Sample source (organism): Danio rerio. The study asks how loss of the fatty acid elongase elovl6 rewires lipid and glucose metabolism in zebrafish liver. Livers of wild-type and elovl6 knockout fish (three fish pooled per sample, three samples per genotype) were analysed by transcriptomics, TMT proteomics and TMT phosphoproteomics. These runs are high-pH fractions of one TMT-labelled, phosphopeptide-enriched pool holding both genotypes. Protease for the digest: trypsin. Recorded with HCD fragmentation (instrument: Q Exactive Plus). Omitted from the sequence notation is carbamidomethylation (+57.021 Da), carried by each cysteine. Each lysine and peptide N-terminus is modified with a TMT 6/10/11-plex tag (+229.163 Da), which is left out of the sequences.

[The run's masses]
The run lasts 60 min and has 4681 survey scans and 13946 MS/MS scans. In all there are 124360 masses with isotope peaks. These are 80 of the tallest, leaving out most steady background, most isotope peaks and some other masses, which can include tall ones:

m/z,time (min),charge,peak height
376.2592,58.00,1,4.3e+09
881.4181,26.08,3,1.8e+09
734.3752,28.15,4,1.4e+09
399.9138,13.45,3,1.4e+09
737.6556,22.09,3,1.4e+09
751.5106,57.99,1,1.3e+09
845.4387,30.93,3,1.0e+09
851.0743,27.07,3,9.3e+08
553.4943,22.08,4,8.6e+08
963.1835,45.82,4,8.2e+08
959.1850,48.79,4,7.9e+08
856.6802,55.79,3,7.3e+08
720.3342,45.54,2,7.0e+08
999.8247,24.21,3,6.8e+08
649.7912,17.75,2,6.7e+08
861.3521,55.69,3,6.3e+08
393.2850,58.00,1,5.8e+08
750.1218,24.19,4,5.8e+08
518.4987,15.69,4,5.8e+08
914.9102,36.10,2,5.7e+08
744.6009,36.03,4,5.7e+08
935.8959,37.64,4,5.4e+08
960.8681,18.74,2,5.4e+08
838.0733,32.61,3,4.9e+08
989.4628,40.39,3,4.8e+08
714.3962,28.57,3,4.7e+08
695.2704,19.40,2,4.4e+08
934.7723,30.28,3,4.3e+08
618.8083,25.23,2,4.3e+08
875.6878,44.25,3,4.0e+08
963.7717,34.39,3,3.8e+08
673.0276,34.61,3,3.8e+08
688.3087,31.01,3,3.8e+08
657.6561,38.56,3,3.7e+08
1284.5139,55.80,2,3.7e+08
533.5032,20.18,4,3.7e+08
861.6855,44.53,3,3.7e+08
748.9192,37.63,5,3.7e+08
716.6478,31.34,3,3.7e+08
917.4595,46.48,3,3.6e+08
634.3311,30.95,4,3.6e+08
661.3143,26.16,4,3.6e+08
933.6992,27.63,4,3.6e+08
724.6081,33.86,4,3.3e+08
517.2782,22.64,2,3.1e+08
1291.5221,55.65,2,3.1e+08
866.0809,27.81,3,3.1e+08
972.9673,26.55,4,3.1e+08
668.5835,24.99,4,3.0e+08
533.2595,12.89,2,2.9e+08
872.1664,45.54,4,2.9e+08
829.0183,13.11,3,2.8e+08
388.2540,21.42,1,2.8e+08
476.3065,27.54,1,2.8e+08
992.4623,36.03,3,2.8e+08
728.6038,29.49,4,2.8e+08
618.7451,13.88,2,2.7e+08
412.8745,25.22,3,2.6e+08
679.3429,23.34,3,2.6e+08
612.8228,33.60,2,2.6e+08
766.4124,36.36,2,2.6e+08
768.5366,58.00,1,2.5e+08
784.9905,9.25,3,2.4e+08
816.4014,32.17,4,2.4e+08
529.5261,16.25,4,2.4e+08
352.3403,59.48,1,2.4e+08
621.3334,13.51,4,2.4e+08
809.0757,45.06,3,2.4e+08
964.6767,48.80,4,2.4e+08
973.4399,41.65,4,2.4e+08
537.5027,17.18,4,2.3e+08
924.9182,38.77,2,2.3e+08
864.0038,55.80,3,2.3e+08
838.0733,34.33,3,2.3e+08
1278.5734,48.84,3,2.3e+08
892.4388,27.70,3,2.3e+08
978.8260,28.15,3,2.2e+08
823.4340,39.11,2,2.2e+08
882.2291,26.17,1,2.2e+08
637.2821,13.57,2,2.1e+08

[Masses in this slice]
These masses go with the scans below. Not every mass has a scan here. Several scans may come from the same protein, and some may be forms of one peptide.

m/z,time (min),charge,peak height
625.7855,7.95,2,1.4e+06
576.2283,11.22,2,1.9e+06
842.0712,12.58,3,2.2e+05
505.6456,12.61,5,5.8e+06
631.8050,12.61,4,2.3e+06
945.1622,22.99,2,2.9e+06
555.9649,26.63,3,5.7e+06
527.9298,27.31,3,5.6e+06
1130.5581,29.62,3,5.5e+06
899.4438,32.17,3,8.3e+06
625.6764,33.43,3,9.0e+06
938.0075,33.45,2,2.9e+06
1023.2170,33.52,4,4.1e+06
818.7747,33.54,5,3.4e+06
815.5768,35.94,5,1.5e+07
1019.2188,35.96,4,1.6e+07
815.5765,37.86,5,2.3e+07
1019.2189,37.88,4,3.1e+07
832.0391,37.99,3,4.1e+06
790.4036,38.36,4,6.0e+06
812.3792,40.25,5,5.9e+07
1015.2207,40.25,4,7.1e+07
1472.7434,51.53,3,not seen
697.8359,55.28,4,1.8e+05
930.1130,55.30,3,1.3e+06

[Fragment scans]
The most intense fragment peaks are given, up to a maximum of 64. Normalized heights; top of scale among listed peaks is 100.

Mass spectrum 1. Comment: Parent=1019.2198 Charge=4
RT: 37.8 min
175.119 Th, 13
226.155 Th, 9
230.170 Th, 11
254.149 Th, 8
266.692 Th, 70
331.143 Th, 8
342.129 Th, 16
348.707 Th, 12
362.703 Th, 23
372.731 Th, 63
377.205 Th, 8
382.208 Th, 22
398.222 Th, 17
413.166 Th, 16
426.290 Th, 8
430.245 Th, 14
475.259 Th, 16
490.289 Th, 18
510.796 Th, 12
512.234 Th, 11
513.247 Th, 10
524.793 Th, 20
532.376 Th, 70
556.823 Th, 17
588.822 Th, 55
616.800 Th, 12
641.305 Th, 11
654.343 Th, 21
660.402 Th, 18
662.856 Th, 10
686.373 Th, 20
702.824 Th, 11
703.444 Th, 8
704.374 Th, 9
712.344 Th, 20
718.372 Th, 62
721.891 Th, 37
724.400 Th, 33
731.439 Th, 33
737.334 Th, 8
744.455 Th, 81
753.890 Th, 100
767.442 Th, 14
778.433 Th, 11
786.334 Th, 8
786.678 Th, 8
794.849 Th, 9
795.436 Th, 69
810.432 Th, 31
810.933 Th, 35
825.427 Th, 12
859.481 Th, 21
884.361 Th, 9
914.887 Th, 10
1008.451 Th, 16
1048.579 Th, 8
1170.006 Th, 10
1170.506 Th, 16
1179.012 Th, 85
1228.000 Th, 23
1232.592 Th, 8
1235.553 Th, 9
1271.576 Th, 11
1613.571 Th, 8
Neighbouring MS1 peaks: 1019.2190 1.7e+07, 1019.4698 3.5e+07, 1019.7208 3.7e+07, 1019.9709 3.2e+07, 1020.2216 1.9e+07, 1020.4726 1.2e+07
Candidates: {"M[Oxidation]LPHAPGVQMQAIPEDAVQEDS[Phospho]GDEEDDPDKR": "99%"}
Ions assigned:
mz,ion
175.12,y1
532.38,y2
266.69,y2 2+
744.46,y4
372.73,y4 2+
859.48,y5
430.25,y5 2+
1232.59,y8
616.80,y8 2+
702.82,y10 2+
1228.00,y19 2+
377.21,b1
490.29,b2
724.40,b4
362.70,b4 2+
795.44,b5
398.22,b5 2+
475.26,b7 2+
1048.58,b8
524.79,b8 2+
588.82,b9 2+
654.34,b10 2+
718.37,b11 2+
753.89,b12 2+
810.43,b13 2+
737.33,y11-H3PO4 2+
794.85,y12-H3PO4 2+
1008.45,y16-H3PO4 2+
1179.01,y19-H3PO4 2+
1235.55,y20-H3PO4 2+
426.29,b2-CH4SO
660.40,b4-CH4SO
731.44,b5-CH4SO
767.44,a5
254.15,internal PGV
331.14,internal MQA
342.13,internal PED
382.21,internal PGVQ
413.17,internal PEDA
512.23,internal PEDAV
513.25,internal PGVQM
641.31,internal PGVQMQ
230.17,whole tag
810.93,b13 2+ iso1

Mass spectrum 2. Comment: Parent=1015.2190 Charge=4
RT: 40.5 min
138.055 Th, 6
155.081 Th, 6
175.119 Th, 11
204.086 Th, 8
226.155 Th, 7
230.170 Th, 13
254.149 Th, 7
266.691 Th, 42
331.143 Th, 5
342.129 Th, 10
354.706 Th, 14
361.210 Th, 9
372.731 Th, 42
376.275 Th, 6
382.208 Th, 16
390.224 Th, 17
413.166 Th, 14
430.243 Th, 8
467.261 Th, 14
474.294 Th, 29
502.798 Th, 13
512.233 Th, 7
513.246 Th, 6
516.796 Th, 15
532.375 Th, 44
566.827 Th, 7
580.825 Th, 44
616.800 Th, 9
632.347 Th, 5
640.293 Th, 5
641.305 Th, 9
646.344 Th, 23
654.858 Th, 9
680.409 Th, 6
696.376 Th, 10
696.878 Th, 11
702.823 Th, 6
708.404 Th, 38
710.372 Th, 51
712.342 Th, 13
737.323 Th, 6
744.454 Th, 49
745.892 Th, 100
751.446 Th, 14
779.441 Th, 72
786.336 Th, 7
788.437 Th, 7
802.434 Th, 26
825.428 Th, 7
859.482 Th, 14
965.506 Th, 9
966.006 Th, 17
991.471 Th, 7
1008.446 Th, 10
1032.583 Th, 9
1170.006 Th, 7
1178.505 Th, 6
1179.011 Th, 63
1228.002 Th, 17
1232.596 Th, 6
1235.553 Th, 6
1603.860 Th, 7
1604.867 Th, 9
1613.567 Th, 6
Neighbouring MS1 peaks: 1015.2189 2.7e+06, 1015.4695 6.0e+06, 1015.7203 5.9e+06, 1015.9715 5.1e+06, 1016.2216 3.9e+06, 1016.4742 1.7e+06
Against scan 1, this peptide measures about 16.00 Da lighter. Shared peaks include scan 1's y4, y4 2+, y5, y5 2+, y8, y8 2+, y10 2+ and y19 2+. Shifted by that mass, divided by the ion's charge: that scan's b1 to 361.21, b2 to 474.29, b4 to 708.40, b4 2+ to 354.71, b5 to 779.44.
Candidates: {"MLPHAPGVQMQAIPEDAVQEDS[Phospho]GDEEDDPDKR": "99%"}
Ions assigned:
mz,ion
175.12,y1
532.38,y2
266.69,y2 2+
744.45,y4
372.73,y4 2+
859.48,y5
430.24,y5 2+
1232.60,y8
616.80,y8 2+
702.82,y10 2+
1228.00,y19 2+
361.21,b1
474.29,b2
708.40,b4
354.71,b4 2+
779.44,b5
390.22,b5 2+
467.26,b7 2+
1032.58,b8
516.80,b8 2+
580.83,b9 2+
646.34,b10 2+
710.37,b11 2+
745.89,b12 2+
1603.86,b13
802.43,b13 2+
1008.45,y16-H3PO4 2+
1179.01,y19-H3PO4 2+
1235.55,y20-H3PO4 2+
680.41,a4
751.45,a5
155.08,internal PG
254.15,internal PGV
331.14,internal MQA
342.13,internal PED
382.21,internal PGVQ
413.17,internal PEDA
512.23,internal PEDAV
513.25,internal PGVQM
640.29,internal PEDAVQ
641.31,internal PGVQMQ
230.17,whole tag
1604.87,b13 iso1

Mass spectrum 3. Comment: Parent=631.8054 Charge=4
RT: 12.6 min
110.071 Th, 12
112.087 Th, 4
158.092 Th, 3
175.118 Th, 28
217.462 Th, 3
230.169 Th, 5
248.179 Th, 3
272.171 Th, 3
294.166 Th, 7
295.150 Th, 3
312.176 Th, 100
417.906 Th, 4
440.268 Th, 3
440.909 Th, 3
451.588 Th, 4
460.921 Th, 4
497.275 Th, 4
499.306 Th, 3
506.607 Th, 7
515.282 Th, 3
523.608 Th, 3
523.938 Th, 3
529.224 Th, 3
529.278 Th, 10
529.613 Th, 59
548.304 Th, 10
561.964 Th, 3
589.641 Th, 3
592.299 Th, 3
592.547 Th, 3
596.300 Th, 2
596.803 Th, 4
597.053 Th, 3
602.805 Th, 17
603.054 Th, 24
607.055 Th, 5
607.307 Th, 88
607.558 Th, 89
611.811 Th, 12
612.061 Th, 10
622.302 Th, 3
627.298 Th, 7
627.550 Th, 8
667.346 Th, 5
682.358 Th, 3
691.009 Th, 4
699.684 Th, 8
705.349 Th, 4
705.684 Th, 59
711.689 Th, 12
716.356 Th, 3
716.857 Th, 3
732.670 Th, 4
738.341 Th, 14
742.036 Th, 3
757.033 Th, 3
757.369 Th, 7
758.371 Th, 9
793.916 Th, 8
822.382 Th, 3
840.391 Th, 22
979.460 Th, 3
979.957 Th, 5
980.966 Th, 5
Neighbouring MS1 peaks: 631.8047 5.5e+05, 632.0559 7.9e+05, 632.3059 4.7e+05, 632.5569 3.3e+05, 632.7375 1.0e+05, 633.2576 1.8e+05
Candidates: {"YKETDREHS[Phospho]PTSQDHR": "98%"}
Ions assigned:
mz,ion
175.12,y1
312.18,y2
840.39,y7
440.27,b3 2+
548.30,b5 2+
417.91,b6 3+
460.92,b7 3+
506.61,b8 3+
738.34,b14 3+
158.09,y1-NH3
294.17,y2-H2O
295.15,y2-NH3
822.38,y7-H2O
682.36,b7-NH3 2+
793.92,b9-H3PO4 2+
607.31,p-H3PO4 4+
627.30,p-H2O 4+
627.55,p-NH3 4+
529.22,internal PTSQD
110.07,immonium H
112.09,immonium R-NH3
230.17,whole tag
607.56,p-H3PO4 4+ iso1

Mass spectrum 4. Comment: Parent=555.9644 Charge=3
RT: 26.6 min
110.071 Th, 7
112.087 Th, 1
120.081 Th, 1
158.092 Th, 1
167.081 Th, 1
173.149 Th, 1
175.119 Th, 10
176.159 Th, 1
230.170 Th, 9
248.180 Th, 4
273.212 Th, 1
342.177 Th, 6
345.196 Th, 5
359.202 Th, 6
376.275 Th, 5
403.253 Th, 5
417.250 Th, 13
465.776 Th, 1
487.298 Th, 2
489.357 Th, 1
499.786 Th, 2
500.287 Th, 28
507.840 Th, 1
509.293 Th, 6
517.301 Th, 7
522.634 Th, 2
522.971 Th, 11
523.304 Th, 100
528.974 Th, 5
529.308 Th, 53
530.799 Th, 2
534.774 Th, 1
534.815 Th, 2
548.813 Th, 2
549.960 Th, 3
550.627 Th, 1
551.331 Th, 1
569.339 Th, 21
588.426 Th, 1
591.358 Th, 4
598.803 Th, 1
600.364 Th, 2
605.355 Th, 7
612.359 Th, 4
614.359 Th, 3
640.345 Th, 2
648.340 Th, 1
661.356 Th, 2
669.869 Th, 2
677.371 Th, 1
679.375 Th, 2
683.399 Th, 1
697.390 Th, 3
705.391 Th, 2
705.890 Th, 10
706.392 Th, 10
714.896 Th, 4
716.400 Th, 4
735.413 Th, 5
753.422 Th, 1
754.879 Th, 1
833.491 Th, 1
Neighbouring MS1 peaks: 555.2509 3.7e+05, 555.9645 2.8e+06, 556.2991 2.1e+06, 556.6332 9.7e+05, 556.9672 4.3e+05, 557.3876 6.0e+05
Candidates: {"DMKPS[Phospho]PLPSR": "99%"}
Ions assigned:
mz,ion
175.12,y1
359.20,y3
569.34,y5
345.20,b1
833.49,b3
417.25,b3 2+
465.78,b4 2+
158.09,y1-NH3
342.18,y3-NH3
551.33,y5-H2O
735.41,y7-H3PO4
612.36,y9-H3PO4 2+
500.29,b5-H3PO4 2+
548.81,b6-H3PO4 2+
605.36,b7-H3PO4 2+
523.30,p-H3PO4 3+
549.96,p-H2O 3+
112.09,immonium R-NH3
230.17,whole tag

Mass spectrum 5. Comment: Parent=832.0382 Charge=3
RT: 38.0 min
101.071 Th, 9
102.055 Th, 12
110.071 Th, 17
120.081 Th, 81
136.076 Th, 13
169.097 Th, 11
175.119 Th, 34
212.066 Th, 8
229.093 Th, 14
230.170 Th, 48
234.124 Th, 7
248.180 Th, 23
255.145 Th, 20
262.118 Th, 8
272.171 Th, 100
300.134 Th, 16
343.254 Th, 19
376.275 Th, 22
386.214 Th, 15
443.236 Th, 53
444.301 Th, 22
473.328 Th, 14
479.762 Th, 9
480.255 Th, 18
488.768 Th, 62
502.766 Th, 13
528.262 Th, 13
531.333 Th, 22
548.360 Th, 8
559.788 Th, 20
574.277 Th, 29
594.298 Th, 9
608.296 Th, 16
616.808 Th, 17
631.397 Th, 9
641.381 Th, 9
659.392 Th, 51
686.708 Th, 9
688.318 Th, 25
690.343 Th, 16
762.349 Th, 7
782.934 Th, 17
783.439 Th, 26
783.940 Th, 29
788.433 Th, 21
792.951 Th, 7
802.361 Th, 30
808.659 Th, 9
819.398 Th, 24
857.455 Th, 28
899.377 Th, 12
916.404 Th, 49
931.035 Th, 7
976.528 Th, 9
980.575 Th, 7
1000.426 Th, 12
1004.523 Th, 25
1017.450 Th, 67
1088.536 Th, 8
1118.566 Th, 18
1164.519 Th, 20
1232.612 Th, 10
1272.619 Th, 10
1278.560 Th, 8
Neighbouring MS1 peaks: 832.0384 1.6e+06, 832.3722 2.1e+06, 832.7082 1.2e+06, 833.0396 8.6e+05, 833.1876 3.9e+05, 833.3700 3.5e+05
Candidates: {"LTSQES[Phospho]FNNFTNNNMGNPR": "99%"}
Ions assigned:
mz,ion
175.12,y1
272.17,y2
386.21,y3
443.24,y4
574.28,y5
688.32,y6
802.36,y7
916.40,y8
1017.45,y9
1164.52,y10
1278.56,y11
343.25,b1
444.30,b2
531.33,b3
659.39,b4
788.43,b5
255.15,y2-NH3
899.38,y8-NH3
1000.43,y9-NH3
641.38,b4-H2O
857.46,b6-H3PO4
1004.52,b7-H3PO4
1118.57,b8-H3PO4
1232.61,b9-H3PO4
631.40,a4
229.09,internal NN
234.12,internal FN-CO
262.12,internal FN
101.07,immonium Q
102.06,immonium E
120.08,immonium F
230.17,whole tag

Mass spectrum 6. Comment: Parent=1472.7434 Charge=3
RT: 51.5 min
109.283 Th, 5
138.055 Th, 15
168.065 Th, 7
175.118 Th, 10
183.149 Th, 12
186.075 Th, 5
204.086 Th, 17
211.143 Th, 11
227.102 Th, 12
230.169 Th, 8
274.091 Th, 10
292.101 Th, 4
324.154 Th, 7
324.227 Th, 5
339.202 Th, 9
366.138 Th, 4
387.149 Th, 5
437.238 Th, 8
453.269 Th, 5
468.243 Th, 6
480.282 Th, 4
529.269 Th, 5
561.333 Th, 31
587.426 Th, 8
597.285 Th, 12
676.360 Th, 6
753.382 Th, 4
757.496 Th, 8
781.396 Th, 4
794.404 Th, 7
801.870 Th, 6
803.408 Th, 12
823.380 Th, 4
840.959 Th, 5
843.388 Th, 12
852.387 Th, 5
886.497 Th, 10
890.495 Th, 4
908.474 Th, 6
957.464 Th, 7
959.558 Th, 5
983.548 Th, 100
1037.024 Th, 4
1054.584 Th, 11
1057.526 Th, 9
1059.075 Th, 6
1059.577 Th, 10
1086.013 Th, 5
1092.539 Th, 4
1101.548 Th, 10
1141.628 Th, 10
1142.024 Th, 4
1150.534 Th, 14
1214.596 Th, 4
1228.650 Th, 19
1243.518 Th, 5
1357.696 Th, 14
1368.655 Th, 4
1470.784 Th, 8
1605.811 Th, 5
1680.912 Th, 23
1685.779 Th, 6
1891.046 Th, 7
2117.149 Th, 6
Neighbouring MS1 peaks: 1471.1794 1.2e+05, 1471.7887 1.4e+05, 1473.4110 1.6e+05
Candidates: {"KTS[Phospho]SDSENTNTPIQEEPEPLPLLESSAPPLDSSVLR": "70%", "KT[Phospho]SSDSENTNTPIQEEPEPLPLLESSAPPLDSSVLR": "15%", "KTSS[Phospho]DSENTNTPIQEEPEPLPLLESSAPPLDSSVLR": "10%"}
These differ only in where the modification sits.
Ions assigned for the first candidate:
mz,ion
175.12,y1
561.33,y5
676.36,y6
886.50,y8
983.55,y9
1054.58,y10
1141.63,y11
1228.65,y12
1357.70,y13
1470.78,y14
1680.91,y16
840.96,y16 2+
1891.05,y18
2117.15,y20
1059.08,y20 2+
587.43,b1
1057.53,b5
529.27,b5 2+
801.87,b10 2+
957.46,b13 2+
1086.01,b15 2+
1150.53,b16 2+
1368.66,b20 2+
757.50,b3-H3PO4
959.56,b5-H3PO4
480.28,b5-H3PO4 2+
1605.81,b11-H3PO4
1685.78,b11-H2O
803.41,b11-H3PO4 2+
843.39,b11-H2O 2+
908.47,b13-H3PO4 2+
1037.02,b15-H3PO4 2+
1101.55,b16-H3PO4 2+
1142.02,b16-NH3 2+
1214.60,b18-H3PO4 2+
183.15,internal PI-CO
211.14,internal PI
227.10,internal EP
324.15,internal PEP
324.23,internal LPL
339.20,internal PIQ
387.15,internal QEE
437.24,internal PEPL
453.27,internal PLLE
468.24,internal PIQE
597.29,internal PIQEE
230.17,whole tag
1059.58,y20 2+ iso1

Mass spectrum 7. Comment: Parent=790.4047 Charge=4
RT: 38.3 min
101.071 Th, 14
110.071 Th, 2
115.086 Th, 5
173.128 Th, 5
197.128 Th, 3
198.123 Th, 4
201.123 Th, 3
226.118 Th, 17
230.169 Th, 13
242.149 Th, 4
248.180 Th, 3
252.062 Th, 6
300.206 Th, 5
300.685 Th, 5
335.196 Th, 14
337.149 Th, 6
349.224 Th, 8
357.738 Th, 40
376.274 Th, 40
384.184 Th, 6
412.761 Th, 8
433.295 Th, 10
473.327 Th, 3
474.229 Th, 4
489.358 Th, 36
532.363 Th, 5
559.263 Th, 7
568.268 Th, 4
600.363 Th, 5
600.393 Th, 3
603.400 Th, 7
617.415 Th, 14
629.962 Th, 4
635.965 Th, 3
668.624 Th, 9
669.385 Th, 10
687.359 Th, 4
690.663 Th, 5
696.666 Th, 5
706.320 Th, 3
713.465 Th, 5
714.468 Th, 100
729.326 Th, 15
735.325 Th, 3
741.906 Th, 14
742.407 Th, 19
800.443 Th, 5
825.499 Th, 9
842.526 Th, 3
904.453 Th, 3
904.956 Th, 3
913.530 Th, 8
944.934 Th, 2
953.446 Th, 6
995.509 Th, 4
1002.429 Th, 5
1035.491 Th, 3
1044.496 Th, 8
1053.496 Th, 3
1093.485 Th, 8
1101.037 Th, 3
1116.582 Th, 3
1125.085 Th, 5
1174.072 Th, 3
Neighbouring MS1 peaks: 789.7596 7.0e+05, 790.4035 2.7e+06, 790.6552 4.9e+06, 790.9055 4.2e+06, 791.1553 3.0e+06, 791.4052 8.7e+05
Candidates: {"VRDS[Phospho]PT[Phospho]TSPTRETADLSLQPQLK": "55%", "VRDS[Phospho]PTTS[Phospho]PTRETADLSLQPQLK": "40%", "VRDS[Phospho]PTT[Phospho]SPTRETADLSLQPQLK": "5%"}
These differ only in where the modification sits.
Ions assigned for the first candidate:
mz,ion
376.27,y1
489.36,y2
617.42,y3
714.47,y4
357.74,y4 2+
842.53,y5
600.36,b3
300.69,b3 2+
384.18,b4 2+
1002.43,b15 2+
668.62,b15 3+
706.32,b16 3+
735.33,b17 3+
600.39,y3-NH3
349.22,y4-NH3 2+
825.50,y5-NH3
669.39,b4-H3PO4
335.20,b4-H3PO4 2+
474.23,b6-H3PO4 2+
568.27,b8-H3PO4 2+
953.45,b15-H3PO4 2+
1053.50,b17-H3PO4 2+
1093.49,b17-H2O 2+
1174.07,b19-H3PO4 2+
173.13,internal LS-CO
198.12,internal QP-CO
201.12,internal LS
226.12,internal QP
242.15,internal LQ
101.07,immonium Q
230.17,whole tag

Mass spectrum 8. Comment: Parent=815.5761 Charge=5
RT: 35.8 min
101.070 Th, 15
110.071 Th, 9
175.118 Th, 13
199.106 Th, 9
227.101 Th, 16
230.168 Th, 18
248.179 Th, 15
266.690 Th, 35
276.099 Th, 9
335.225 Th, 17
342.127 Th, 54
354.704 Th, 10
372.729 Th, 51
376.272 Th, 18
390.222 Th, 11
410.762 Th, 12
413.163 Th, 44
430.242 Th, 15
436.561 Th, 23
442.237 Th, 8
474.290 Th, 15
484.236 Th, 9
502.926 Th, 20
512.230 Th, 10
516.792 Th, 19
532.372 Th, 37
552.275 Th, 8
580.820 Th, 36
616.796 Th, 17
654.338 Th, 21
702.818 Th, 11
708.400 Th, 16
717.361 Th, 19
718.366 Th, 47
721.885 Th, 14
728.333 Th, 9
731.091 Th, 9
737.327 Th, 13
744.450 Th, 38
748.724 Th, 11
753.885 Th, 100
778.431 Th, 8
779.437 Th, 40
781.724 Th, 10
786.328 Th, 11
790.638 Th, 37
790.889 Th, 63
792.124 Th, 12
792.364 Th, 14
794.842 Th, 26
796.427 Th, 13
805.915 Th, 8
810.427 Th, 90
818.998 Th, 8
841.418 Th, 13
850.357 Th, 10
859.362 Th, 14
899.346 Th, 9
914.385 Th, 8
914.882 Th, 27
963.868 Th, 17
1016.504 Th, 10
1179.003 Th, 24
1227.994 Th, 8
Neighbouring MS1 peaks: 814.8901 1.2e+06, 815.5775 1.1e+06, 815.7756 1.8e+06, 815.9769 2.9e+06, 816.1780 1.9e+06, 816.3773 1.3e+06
The same neutral mass as scan 1, in a different charge state, but 2 min earlier. A modification may sit on another residue here, which would move the fragments between the two sites. The peaks in common include scan 1's y2, y2 2+, y4, y4 2+, y5 2+, y8 2+, y10 2+ and y19 2+.
Candidates: {"MLPHAPGVQM[Oxidation]QAIPEDAVQEDS[Phospho]GDEEDDPDKR": "99%"}
Ions assigned:
mz,ion
175.12,y1
532.37,y2
266.69,y2 2+
744.45,y4
372.73,y4 2+
430.24,y5 2+
552.28,y7 2+
616.80,y8 2+
702.82,y10 2+
1227.99,y19 2+
819.00,y19 3+
474.29,b2
708.40,b4
354.70,b4 2+
779.44,b5
390.22,b5 2+
516.79,b8 2+
580.82,b9 2+
654.34,b10 2+
718.37,b11 2+
753.89,b12 2+
810.43,b13 2+
1016.50,b17 2+
737.33,y11-H3PO4 2+
794.84,y12-H3PO4 2+
859.36,y13-H3PO4 2+
899.35,y13-H2O 2+
963.87,y14-NH3 2+
1179.00,y19-H3PO4 2+
199.11,internal PE-CO
227.10,internal PE
276.10,internal QM[Oxidation]
342.13,internal PED
413.16,internal PEDA
512.23,internal PEDAV
101.07,immonium Q
110.07,immonium H
230.17,whole tag

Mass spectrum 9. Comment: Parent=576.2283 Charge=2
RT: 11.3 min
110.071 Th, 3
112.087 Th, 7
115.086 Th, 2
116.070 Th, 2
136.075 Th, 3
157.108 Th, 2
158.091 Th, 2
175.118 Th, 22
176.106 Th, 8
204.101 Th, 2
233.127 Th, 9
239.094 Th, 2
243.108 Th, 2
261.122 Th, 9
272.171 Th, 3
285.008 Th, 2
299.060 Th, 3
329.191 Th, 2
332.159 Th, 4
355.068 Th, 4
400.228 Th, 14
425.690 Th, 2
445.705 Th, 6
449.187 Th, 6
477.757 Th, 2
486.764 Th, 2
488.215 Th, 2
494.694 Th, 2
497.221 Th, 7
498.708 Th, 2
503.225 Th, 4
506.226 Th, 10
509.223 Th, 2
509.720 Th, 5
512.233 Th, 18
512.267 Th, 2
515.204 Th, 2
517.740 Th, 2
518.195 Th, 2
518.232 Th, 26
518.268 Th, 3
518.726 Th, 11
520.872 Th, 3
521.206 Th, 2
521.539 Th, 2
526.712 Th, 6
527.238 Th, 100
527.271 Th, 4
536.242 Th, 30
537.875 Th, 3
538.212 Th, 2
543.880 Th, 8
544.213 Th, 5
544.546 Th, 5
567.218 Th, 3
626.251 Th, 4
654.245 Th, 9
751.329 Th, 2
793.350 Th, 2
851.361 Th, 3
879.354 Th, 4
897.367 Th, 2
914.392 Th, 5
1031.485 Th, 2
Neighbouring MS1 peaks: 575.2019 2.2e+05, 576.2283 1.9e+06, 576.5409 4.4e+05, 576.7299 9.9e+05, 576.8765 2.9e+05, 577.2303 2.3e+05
Candidates: no reliable match

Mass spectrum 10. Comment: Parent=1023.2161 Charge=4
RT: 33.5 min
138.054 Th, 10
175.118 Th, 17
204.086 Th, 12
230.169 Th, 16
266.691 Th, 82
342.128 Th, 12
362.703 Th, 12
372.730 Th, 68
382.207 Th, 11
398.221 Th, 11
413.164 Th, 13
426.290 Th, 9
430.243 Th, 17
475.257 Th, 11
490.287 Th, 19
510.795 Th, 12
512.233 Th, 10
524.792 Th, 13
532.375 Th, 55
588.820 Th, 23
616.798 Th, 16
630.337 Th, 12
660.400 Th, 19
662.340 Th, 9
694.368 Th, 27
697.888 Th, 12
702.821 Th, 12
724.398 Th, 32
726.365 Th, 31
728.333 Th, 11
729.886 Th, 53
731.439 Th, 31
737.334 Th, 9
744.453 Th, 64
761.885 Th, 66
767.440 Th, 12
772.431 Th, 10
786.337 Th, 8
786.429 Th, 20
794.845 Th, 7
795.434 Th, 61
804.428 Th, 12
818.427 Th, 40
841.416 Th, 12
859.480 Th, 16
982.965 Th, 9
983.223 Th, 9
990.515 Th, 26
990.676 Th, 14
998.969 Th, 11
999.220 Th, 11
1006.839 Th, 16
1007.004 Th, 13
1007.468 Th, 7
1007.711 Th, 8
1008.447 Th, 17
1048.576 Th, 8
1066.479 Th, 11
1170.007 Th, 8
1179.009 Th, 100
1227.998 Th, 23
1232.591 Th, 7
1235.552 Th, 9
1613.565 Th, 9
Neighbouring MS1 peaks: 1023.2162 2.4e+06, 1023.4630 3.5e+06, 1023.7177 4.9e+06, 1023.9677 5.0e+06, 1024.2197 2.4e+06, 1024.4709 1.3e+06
Relative to scan 1, this peptide measures about 15.99 Da heavier. The peaks in common include that scan's y4, y4 2+, y5, y5 2+, y8, y8 2+, y10 2+ and y19 2+. Moved by the same mass, divided by the ion's charge: scan 1's b10 2+ to 662.34, b11 2+ to 726.37, b12 2+ to 761.89, b13 2+ to 818.43.
Candidates: {"M[Oxidation]LPHAPGVQM[Oxidation]QAIPEDAVQEDS[Phospho]GDEEDDPDKR": "99%"}
Ions assigned:
mz,ion
175.12,y1
532.38,y2
266.69,y2 2+
744.45,y4
372.73,y4 2+
859.48,y5
430.24,y5 2+
1232.59,y8
616.80,y8 2+
702.82,y10 2+
1228.00,y19 2+
490.29,b2
724.40,b4
362.70,b4 2+
795.43,b5
398.22,b5 2+
475.26,b7 2+
1048.58,b8
524.79,b8 2+
588.82,b9 2+
662.34,b10 2+
726.37,b11 2+
761.89,b12 2+
818.43,b13 2+
737.33,y11-H3PO4 2+
794.85,y12-H3PO4 2+
1008.45,y16-H3PO4 2+
1179.01,y19-H3PO4 2+
1235.55,y20-H3PO4 2+
426.29,b2-CH4SO
660.40,b4-CH4SO
731.44,b5-CH4SO
767.44,a5
342.13,internal PED
382.21,internal PGVQ
413.16,internal PEDA
512.23,internal PEDAV
230.17,whole tag

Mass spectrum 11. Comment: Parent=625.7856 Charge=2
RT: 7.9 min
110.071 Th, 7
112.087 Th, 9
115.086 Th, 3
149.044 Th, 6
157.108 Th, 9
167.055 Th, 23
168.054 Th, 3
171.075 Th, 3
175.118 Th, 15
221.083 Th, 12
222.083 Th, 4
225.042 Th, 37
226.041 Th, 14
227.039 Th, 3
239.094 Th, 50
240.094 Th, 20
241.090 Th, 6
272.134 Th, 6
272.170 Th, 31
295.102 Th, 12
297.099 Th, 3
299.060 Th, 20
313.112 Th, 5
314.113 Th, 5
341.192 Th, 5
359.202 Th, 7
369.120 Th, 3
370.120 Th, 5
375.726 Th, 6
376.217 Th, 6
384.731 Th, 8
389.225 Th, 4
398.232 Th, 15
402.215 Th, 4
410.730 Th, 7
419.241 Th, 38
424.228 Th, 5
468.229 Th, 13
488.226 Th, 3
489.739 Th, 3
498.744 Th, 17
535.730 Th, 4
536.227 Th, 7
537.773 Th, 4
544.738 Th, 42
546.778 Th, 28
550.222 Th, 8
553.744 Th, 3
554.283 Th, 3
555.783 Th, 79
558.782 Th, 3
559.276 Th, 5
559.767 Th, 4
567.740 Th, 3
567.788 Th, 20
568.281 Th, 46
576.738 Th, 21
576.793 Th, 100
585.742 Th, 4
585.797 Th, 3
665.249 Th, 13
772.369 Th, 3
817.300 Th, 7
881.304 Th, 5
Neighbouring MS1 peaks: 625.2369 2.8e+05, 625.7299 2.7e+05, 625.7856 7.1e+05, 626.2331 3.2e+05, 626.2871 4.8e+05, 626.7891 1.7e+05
Candidates: no confident match

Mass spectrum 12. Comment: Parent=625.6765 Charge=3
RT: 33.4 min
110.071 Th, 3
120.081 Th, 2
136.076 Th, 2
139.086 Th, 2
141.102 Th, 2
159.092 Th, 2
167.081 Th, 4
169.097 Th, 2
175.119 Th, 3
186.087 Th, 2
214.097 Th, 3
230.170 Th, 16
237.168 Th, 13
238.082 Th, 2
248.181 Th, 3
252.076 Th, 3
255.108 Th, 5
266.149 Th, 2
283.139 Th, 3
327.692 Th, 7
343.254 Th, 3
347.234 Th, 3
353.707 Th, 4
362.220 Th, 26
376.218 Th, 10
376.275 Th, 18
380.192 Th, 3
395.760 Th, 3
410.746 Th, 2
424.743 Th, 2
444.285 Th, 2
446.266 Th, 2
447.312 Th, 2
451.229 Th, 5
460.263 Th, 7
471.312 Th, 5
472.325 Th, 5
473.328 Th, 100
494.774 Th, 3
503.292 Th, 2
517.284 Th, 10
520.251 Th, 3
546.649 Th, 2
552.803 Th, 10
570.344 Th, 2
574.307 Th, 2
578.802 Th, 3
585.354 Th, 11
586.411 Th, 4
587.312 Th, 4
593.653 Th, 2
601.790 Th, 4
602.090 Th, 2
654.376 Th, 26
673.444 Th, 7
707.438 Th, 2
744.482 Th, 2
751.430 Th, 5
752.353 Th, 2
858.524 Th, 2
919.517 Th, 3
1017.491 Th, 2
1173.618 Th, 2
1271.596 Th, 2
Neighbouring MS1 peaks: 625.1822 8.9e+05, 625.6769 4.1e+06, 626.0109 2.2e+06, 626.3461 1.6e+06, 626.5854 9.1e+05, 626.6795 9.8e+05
Candidates: {"LQNS[Phospho]PPANASIPK": "99%"}
Ions assigned:
mz,ion
376.28,y1
473.33,y2
237.17,y2 2+
586.41,y3
673.44,y4
744.48,y5
858.52,y6
343.25,b1
471.31,b2
585.35,b3
752.35,b4
1017.49,b7
654.38,b4-H3PO4
751.43,b5-H3PO4
919.52,b7-H3PO4
1271.60,b10-H2O
141.10,internal PA-CO
169.10,internal PA
186.09,internal AN
266.15,internal PPA
283.14,internal PAN
380.19,internal PPAN
451.23,internal PPANA
230.17,whole tag

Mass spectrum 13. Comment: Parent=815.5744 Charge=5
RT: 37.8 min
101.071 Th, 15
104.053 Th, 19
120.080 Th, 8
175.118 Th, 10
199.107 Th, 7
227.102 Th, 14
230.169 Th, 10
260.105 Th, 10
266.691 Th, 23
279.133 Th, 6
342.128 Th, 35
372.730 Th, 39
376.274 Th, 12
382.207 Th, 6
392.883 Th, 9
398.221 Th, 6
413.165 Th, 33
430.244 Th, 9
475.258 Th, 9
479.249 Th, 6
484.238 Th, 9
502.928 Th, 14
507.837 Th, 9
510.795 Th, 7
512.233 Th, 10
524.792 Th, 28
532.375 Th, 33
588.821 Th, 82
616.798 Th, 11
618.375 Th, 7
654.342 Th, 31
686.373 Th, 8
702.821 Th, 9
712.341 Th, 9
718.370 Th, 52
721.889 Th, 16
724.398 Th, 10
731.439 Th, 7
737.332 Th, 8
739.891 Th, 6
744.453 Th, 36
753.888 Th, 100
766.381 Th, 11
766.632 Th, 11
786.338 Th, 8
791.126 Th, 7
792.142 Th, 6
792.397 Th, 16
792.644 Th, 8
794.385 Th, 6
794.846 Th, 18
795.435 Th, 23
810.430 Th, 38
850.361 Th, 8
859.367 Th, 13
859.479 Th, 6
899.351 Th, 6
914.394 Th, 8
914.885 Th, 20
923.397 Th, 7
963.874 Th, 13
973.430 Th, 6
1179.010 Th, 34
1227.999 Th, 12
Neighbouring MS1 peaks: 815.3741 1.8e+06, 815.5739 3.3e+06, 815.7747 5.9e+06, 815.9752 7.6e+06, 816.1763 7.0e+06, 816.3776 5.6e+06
The same precursor as scan 8, but 2 min later. A modification may sit on another residue here, which would move the fragments between the two sites. Recurring here: that scan's y2, y2 2+, y4, y4 2+, y5 2+, y8 2+, y10 2+ and y19 2+.
Candidates: {"M[Oxidation]LPHAPGVQMQAIPEDAVQEDS[Phospho]GDEEDDPDKR": "99%"}
Ions assigned:
mz,ion
175.12,y1
532.38,y2
266.69,y2 2+
744.45,y4
372.73,y4 2+
859.48,y5
430.24,y5 2+
616.80,y8 2+
702.82,y10 2+
1228.00,y19 2+
724.40,b4
795.44,b5
398.22,b5 2+
475.26,b7 2+
524.79,b8 2+
588.82,b9 2+
654.34,b10 2+
718.37,b11 2+
753.89,b12 2+
810.43,b13 2+
737.33,y11-H3PO4 2+
794.85,y12-H3PO4 2+
859.37,y13-H3PO4 2+
899.35,y13-H2O 2+
923.40,y14-H3PO4 2+
963.87,y14-NH3 2+
1179.01,y19-H3PO4 2+
731.44,b5-CH4SO
199.11,internal PE-CO
227.10,internal PE
260.11,internal QM
342.13,internal PED
382.21,internal PGVQ
413.17,internal PEDA
512.23,internal PEDAV
101.07,immonium Q
104.05,immonium M
230.17,whole tag

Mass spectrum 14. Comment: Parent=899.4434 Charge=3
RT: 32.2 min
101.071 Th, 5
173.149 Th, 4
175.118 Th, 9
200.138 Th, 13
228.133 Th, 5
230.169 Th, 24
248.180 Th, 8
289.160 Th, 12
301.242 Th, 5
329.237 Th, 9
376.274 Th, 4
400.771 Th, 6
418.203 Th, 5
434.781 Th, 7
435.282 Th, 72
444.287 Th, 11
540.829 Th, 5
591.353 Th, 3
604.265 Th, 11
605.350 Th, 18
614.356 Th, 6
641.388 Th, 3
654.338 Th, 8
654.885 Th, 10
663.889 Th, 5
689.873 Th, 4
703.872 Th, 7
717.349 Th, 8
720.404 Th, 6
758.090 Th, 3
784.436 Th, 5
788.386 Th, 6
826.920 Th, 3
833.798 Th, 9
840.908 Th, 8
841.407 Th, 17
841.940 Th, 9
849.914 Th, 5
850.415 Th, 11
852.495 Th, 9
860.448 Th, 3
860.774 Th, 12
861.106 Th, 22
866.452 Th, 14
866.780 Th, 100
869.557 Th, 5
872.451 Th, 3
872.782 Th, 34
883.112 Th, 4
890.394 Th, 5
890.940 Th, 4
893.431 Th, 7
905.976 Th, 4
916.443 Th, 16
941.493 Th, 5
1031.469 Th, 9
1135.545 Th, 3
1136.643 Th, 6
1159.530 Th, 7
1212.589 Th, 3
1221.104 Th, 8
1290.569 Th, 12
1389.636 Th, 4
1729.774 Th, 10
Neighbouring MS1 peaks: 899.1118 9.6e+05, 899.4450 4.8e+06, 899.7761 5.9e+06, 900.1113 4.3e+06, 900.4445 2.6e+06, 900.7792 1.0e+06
Candidates: {"VNKS[Phospho]PNEVMQDQALGEENR": "99%"}
Ions assigned:
mz,ion
175.12,y1
289.16,y2
418.20,y3
604.27,y5
717.35,y6
788.39,y7
916.44,y8
1031.47,y9
1159.53,y10
1290.57,y11
1389.64,y12
1729.77,y15
329.24,b1
400.77,b3 2+
654.34,b7 2+
703.87,b8 2+
890.94,b11 2+
1135.55,y18-H3PO4 2+
869.56,b4-H3PO4
435.28,b4-H3PO4 2+
540.83,b6-H3PO4 2+
605.35,b7-H3PO4 2+
654.89,b8-H3PO4 2+
720.40,b9-H3PO4 2+
784.44,b10-H3PO4 2+
841.94,b11-H3PO4 2+
905.98,b12-H3PO4 2+
941.49,b13-H3PO4 2+
301.24,a1
866.78,p-H3PO4 3+
893.43,p-H2O 3+
101.07,immonium Q
230.17,whole tag

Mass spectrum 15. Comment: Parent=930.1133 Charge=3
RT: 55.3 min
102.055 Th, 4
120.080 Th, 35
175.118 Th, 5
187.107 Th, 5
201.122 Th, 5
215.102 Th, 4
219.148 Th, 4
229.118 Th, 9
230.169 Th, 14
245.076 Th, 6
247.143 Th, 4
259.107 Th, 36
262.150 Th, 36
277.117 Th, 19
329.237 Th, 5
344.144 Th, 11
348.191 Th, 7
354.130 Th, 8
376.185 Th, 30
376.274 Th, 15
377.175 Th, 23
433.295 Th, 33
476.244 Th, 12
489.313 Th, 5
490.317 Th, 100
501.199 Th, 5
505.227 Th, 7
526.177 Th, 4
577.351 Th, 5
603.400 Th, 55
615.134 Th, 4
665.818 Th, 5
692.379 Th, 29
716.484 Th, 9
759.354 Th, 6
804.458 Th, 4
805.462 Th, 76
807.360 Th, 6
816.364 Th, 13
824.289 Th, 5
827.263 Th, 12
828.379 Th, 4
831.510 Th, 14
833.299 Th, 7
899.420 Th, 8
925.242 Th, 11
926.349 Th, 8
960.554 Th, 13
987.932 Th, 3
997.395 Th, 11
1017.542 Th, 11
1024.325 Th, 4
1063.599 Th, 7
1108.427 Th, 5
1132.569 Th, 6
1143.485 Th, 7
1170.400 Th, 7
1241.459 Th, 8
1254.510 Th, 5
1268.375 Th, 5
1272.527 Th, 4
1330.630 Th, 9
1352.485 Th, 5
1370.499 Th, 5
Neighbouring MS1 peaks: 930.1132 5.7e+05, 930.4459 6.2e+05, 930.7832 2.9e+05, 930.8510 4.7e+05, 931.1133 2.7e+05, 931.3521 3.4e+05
Candidates: {"VTFDLPDDS[Phospho]EGEDVEDILGGK": "99%"}
Ions assigned:
mz,ion
376.27,y1
433.30,y2
490.32,y3
603.40,y4
716.48,y5
831.51,y6
960.55,y7
329.24,b1
577.35,b3
692.38,b4
805.46,b5
1017.54,b7
1132.57,b8
1330.63,b10-H3PO4
187.11,internal DV-CO
201.12,internal DL-CO
215.10,internal DV
229.12,internal DL
245.08,internal ED
344.14,internal EDV
376.19,internal FDL
102.06,immonium E
120.08,immonium F
230.17,whole tag

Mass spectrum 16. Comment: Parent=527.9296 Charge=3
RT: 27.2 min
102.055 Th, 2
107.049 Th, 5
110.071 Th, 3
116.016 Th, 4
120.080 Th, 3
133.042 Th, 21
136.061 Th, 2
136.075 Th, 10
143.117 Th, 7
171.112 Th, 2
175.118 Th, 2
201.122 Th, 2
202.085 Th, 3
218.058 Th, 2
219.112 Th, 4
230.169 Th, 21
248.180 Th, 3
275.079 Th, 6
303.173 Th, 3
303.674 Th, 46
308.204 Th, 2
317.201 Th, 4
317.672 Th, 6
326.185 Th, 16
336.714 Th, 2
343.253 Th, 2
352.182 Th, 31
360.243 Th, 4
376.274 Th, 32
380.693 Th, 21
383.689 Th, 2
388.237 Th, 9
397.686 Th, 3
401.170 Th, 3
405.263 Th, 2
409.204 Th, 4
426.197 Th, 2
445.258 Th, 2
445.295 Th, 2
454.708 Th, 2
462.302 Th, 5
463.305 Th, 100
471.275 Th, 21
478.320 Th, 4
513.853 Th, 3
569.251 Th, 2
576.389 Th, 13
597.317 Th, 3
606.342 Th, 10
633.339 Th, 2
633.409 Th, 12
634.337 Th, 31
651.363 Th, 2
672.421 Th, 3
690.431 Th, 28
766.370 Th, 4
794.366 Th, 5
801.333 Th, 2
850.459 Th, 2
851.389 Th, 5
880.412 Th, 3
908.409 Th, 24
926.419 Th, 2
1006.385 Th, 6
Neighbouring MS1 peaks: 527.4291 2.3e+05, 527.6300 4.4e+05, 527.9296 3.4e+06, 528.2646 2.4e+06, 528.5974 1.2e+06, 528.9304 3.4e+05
Candidates: {"SAT[Phospho]YCGGLSK": "99%"}
Ions assigned:
mz,ion
376.27,y1
463.31,y2
576.39,y3
633.41,y4
690.43,y5
850.46,y6
317.20,b1
388.24,b2
569.25,b3
1006.39,b7
445.30,y2-H2O
308.20,y4-H2O 2+
672.42,y5-H2O
336.71,y5-H2O 2+
471.28,b3-H3PO4
634.34,b4-H3PO4
794.37,b5-H3PO4
851.39,b6-H3PO4
908.41,b7-H3PO4
360.24,a2
143.12,internal GL-CO
171.11,internal GL
201.12,internal LS
218.06,internal CG
275.08,internal CGG
133.04,immonium C(cam)
136.08,immonium Y
230.17,whole tag

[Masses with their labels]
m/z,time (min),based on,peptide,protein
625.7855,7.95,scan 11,not assigned,-
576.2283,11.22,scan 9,not assigned,-
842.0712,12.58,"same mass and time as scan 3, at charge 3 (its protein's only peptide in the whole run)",YKETDREHS[Phospho]PTSQDHR,fip1l1a (rests on one peptide)
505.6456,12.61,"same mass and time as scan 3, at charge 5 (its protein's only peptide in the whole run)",YKETDREHS[Phospho]PTSQDHR,fip1l1a (rests on one peptide)
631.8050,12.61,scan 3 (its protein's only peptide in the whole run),YKETDREHS[Phospho]PTSQDHR,fip1l1a (rests on one peptide)
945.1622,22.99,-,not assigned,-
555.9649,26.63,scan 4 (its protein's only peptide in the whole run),DMKPS[Phospho]PLPSR,arhgap25 (rests on one peptide)
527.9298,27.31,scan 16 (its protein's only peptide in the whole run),SAT[Phospho]YCGGLSK,rhpn2 (rests on one peptide)
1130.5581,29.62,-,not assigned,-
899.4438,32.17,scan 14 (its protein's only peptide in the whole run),VNKS[Phospho]PNEVMQDQALGEENR,si:dkeyp-84f3.5 (rests on one peptide)
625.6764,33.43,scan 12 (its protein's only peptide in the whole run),LQNS[Phospho]PPANASIPK,tacc1 (rests on one peptide)
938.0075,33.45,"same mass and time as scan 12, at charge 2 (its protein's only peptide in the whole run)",LQNS[Phospho]PPANASIPK,tacc1 (rests on one peptide)
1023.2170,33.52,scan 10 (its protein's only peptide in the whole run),M[Oxidation]LPHAPGVQM[Oxidation]QAIPEDAVQEDS[Phospho]GDEEDDPDKR,hdac1 (rests on one peptide)
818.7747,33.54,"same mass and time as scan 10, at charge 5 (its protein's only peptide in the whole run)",M[Oxidation]LPHAPGVQM[Oxidation]QAIPEDAVQEDS[Phospho]GDEEDDPDKR,hdac1 (rests on one peptide)
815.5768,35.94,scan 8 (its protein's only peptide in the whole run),MLPHAPGVQM[Oxidation]QAIPEDAVQEDS[Phospho]GDEEDDPDKR,hdac1 (rests on one peptide)
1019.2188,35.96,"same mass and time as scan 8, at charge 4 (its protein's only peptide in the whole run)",MLPHAPGVQM[Oxidation]QAIPEDAVQEDS[Phospho]GDEEDDPDKR,hdac1 (rests on one peptide)
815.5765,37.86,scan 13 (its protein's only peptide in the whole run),M[Oxidation]LPHAPGVQMQAIPEDAVQEDS[Phospho]GDEEDDPDKR,hdac1 (rests on one peptide)
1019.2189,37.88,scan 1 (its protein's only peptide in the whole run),M[Oxidation]LPHAPGVQMQAIPEDAVQEDS[Phospho]GDEEDDPDKR,hdac1 (rests on one peptide)
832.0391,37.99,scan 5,LTSQES[Phospho]FNNFTNNNMGNPR,bcas3
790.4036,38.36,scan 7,VRDS[Phospho]PT[Phospho]TSPTRETADLSLQPQLK (site uncertain),tnks1bp1
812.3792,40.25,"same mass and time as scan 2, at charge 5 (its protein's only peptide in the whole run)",MLPHAPGVQMQAIPEDAVQEDS[Phospho]GDEEDDPDKR,hdac1 (rests on one peptide)
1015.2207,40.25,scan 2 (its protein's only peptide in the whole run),MLPHAPGVQMQAIPEDAVQEDS[Phospho]GDEEDDPDKR,hdac1 (rests on one peptide)
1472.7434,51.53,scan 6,KTS[Phospho]SDSENTNTPIQEEPEPLPLLESSAPPLDSSVLR (site uncertain),tnks1bp1
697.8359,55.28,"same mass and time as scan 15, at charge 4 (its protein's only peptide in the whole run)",VTFDLPDDS[Phospho]EGEDVEDILGGK,mphosph10 (rests on one peptide)
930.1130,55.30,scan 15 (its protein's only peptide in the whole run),VTFDLPDDS[Phospho]EGEDVEDILGGK,mphosph10 (rests on one peptide)

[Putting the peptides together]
- Scans 6 and 7: 2 peptides of 182 kDa tankyrase-1-binding protein (tnks1bp1, G1EIL6). These scans cover residues 1084-1106 and 1224-1259 of its 1422 residues.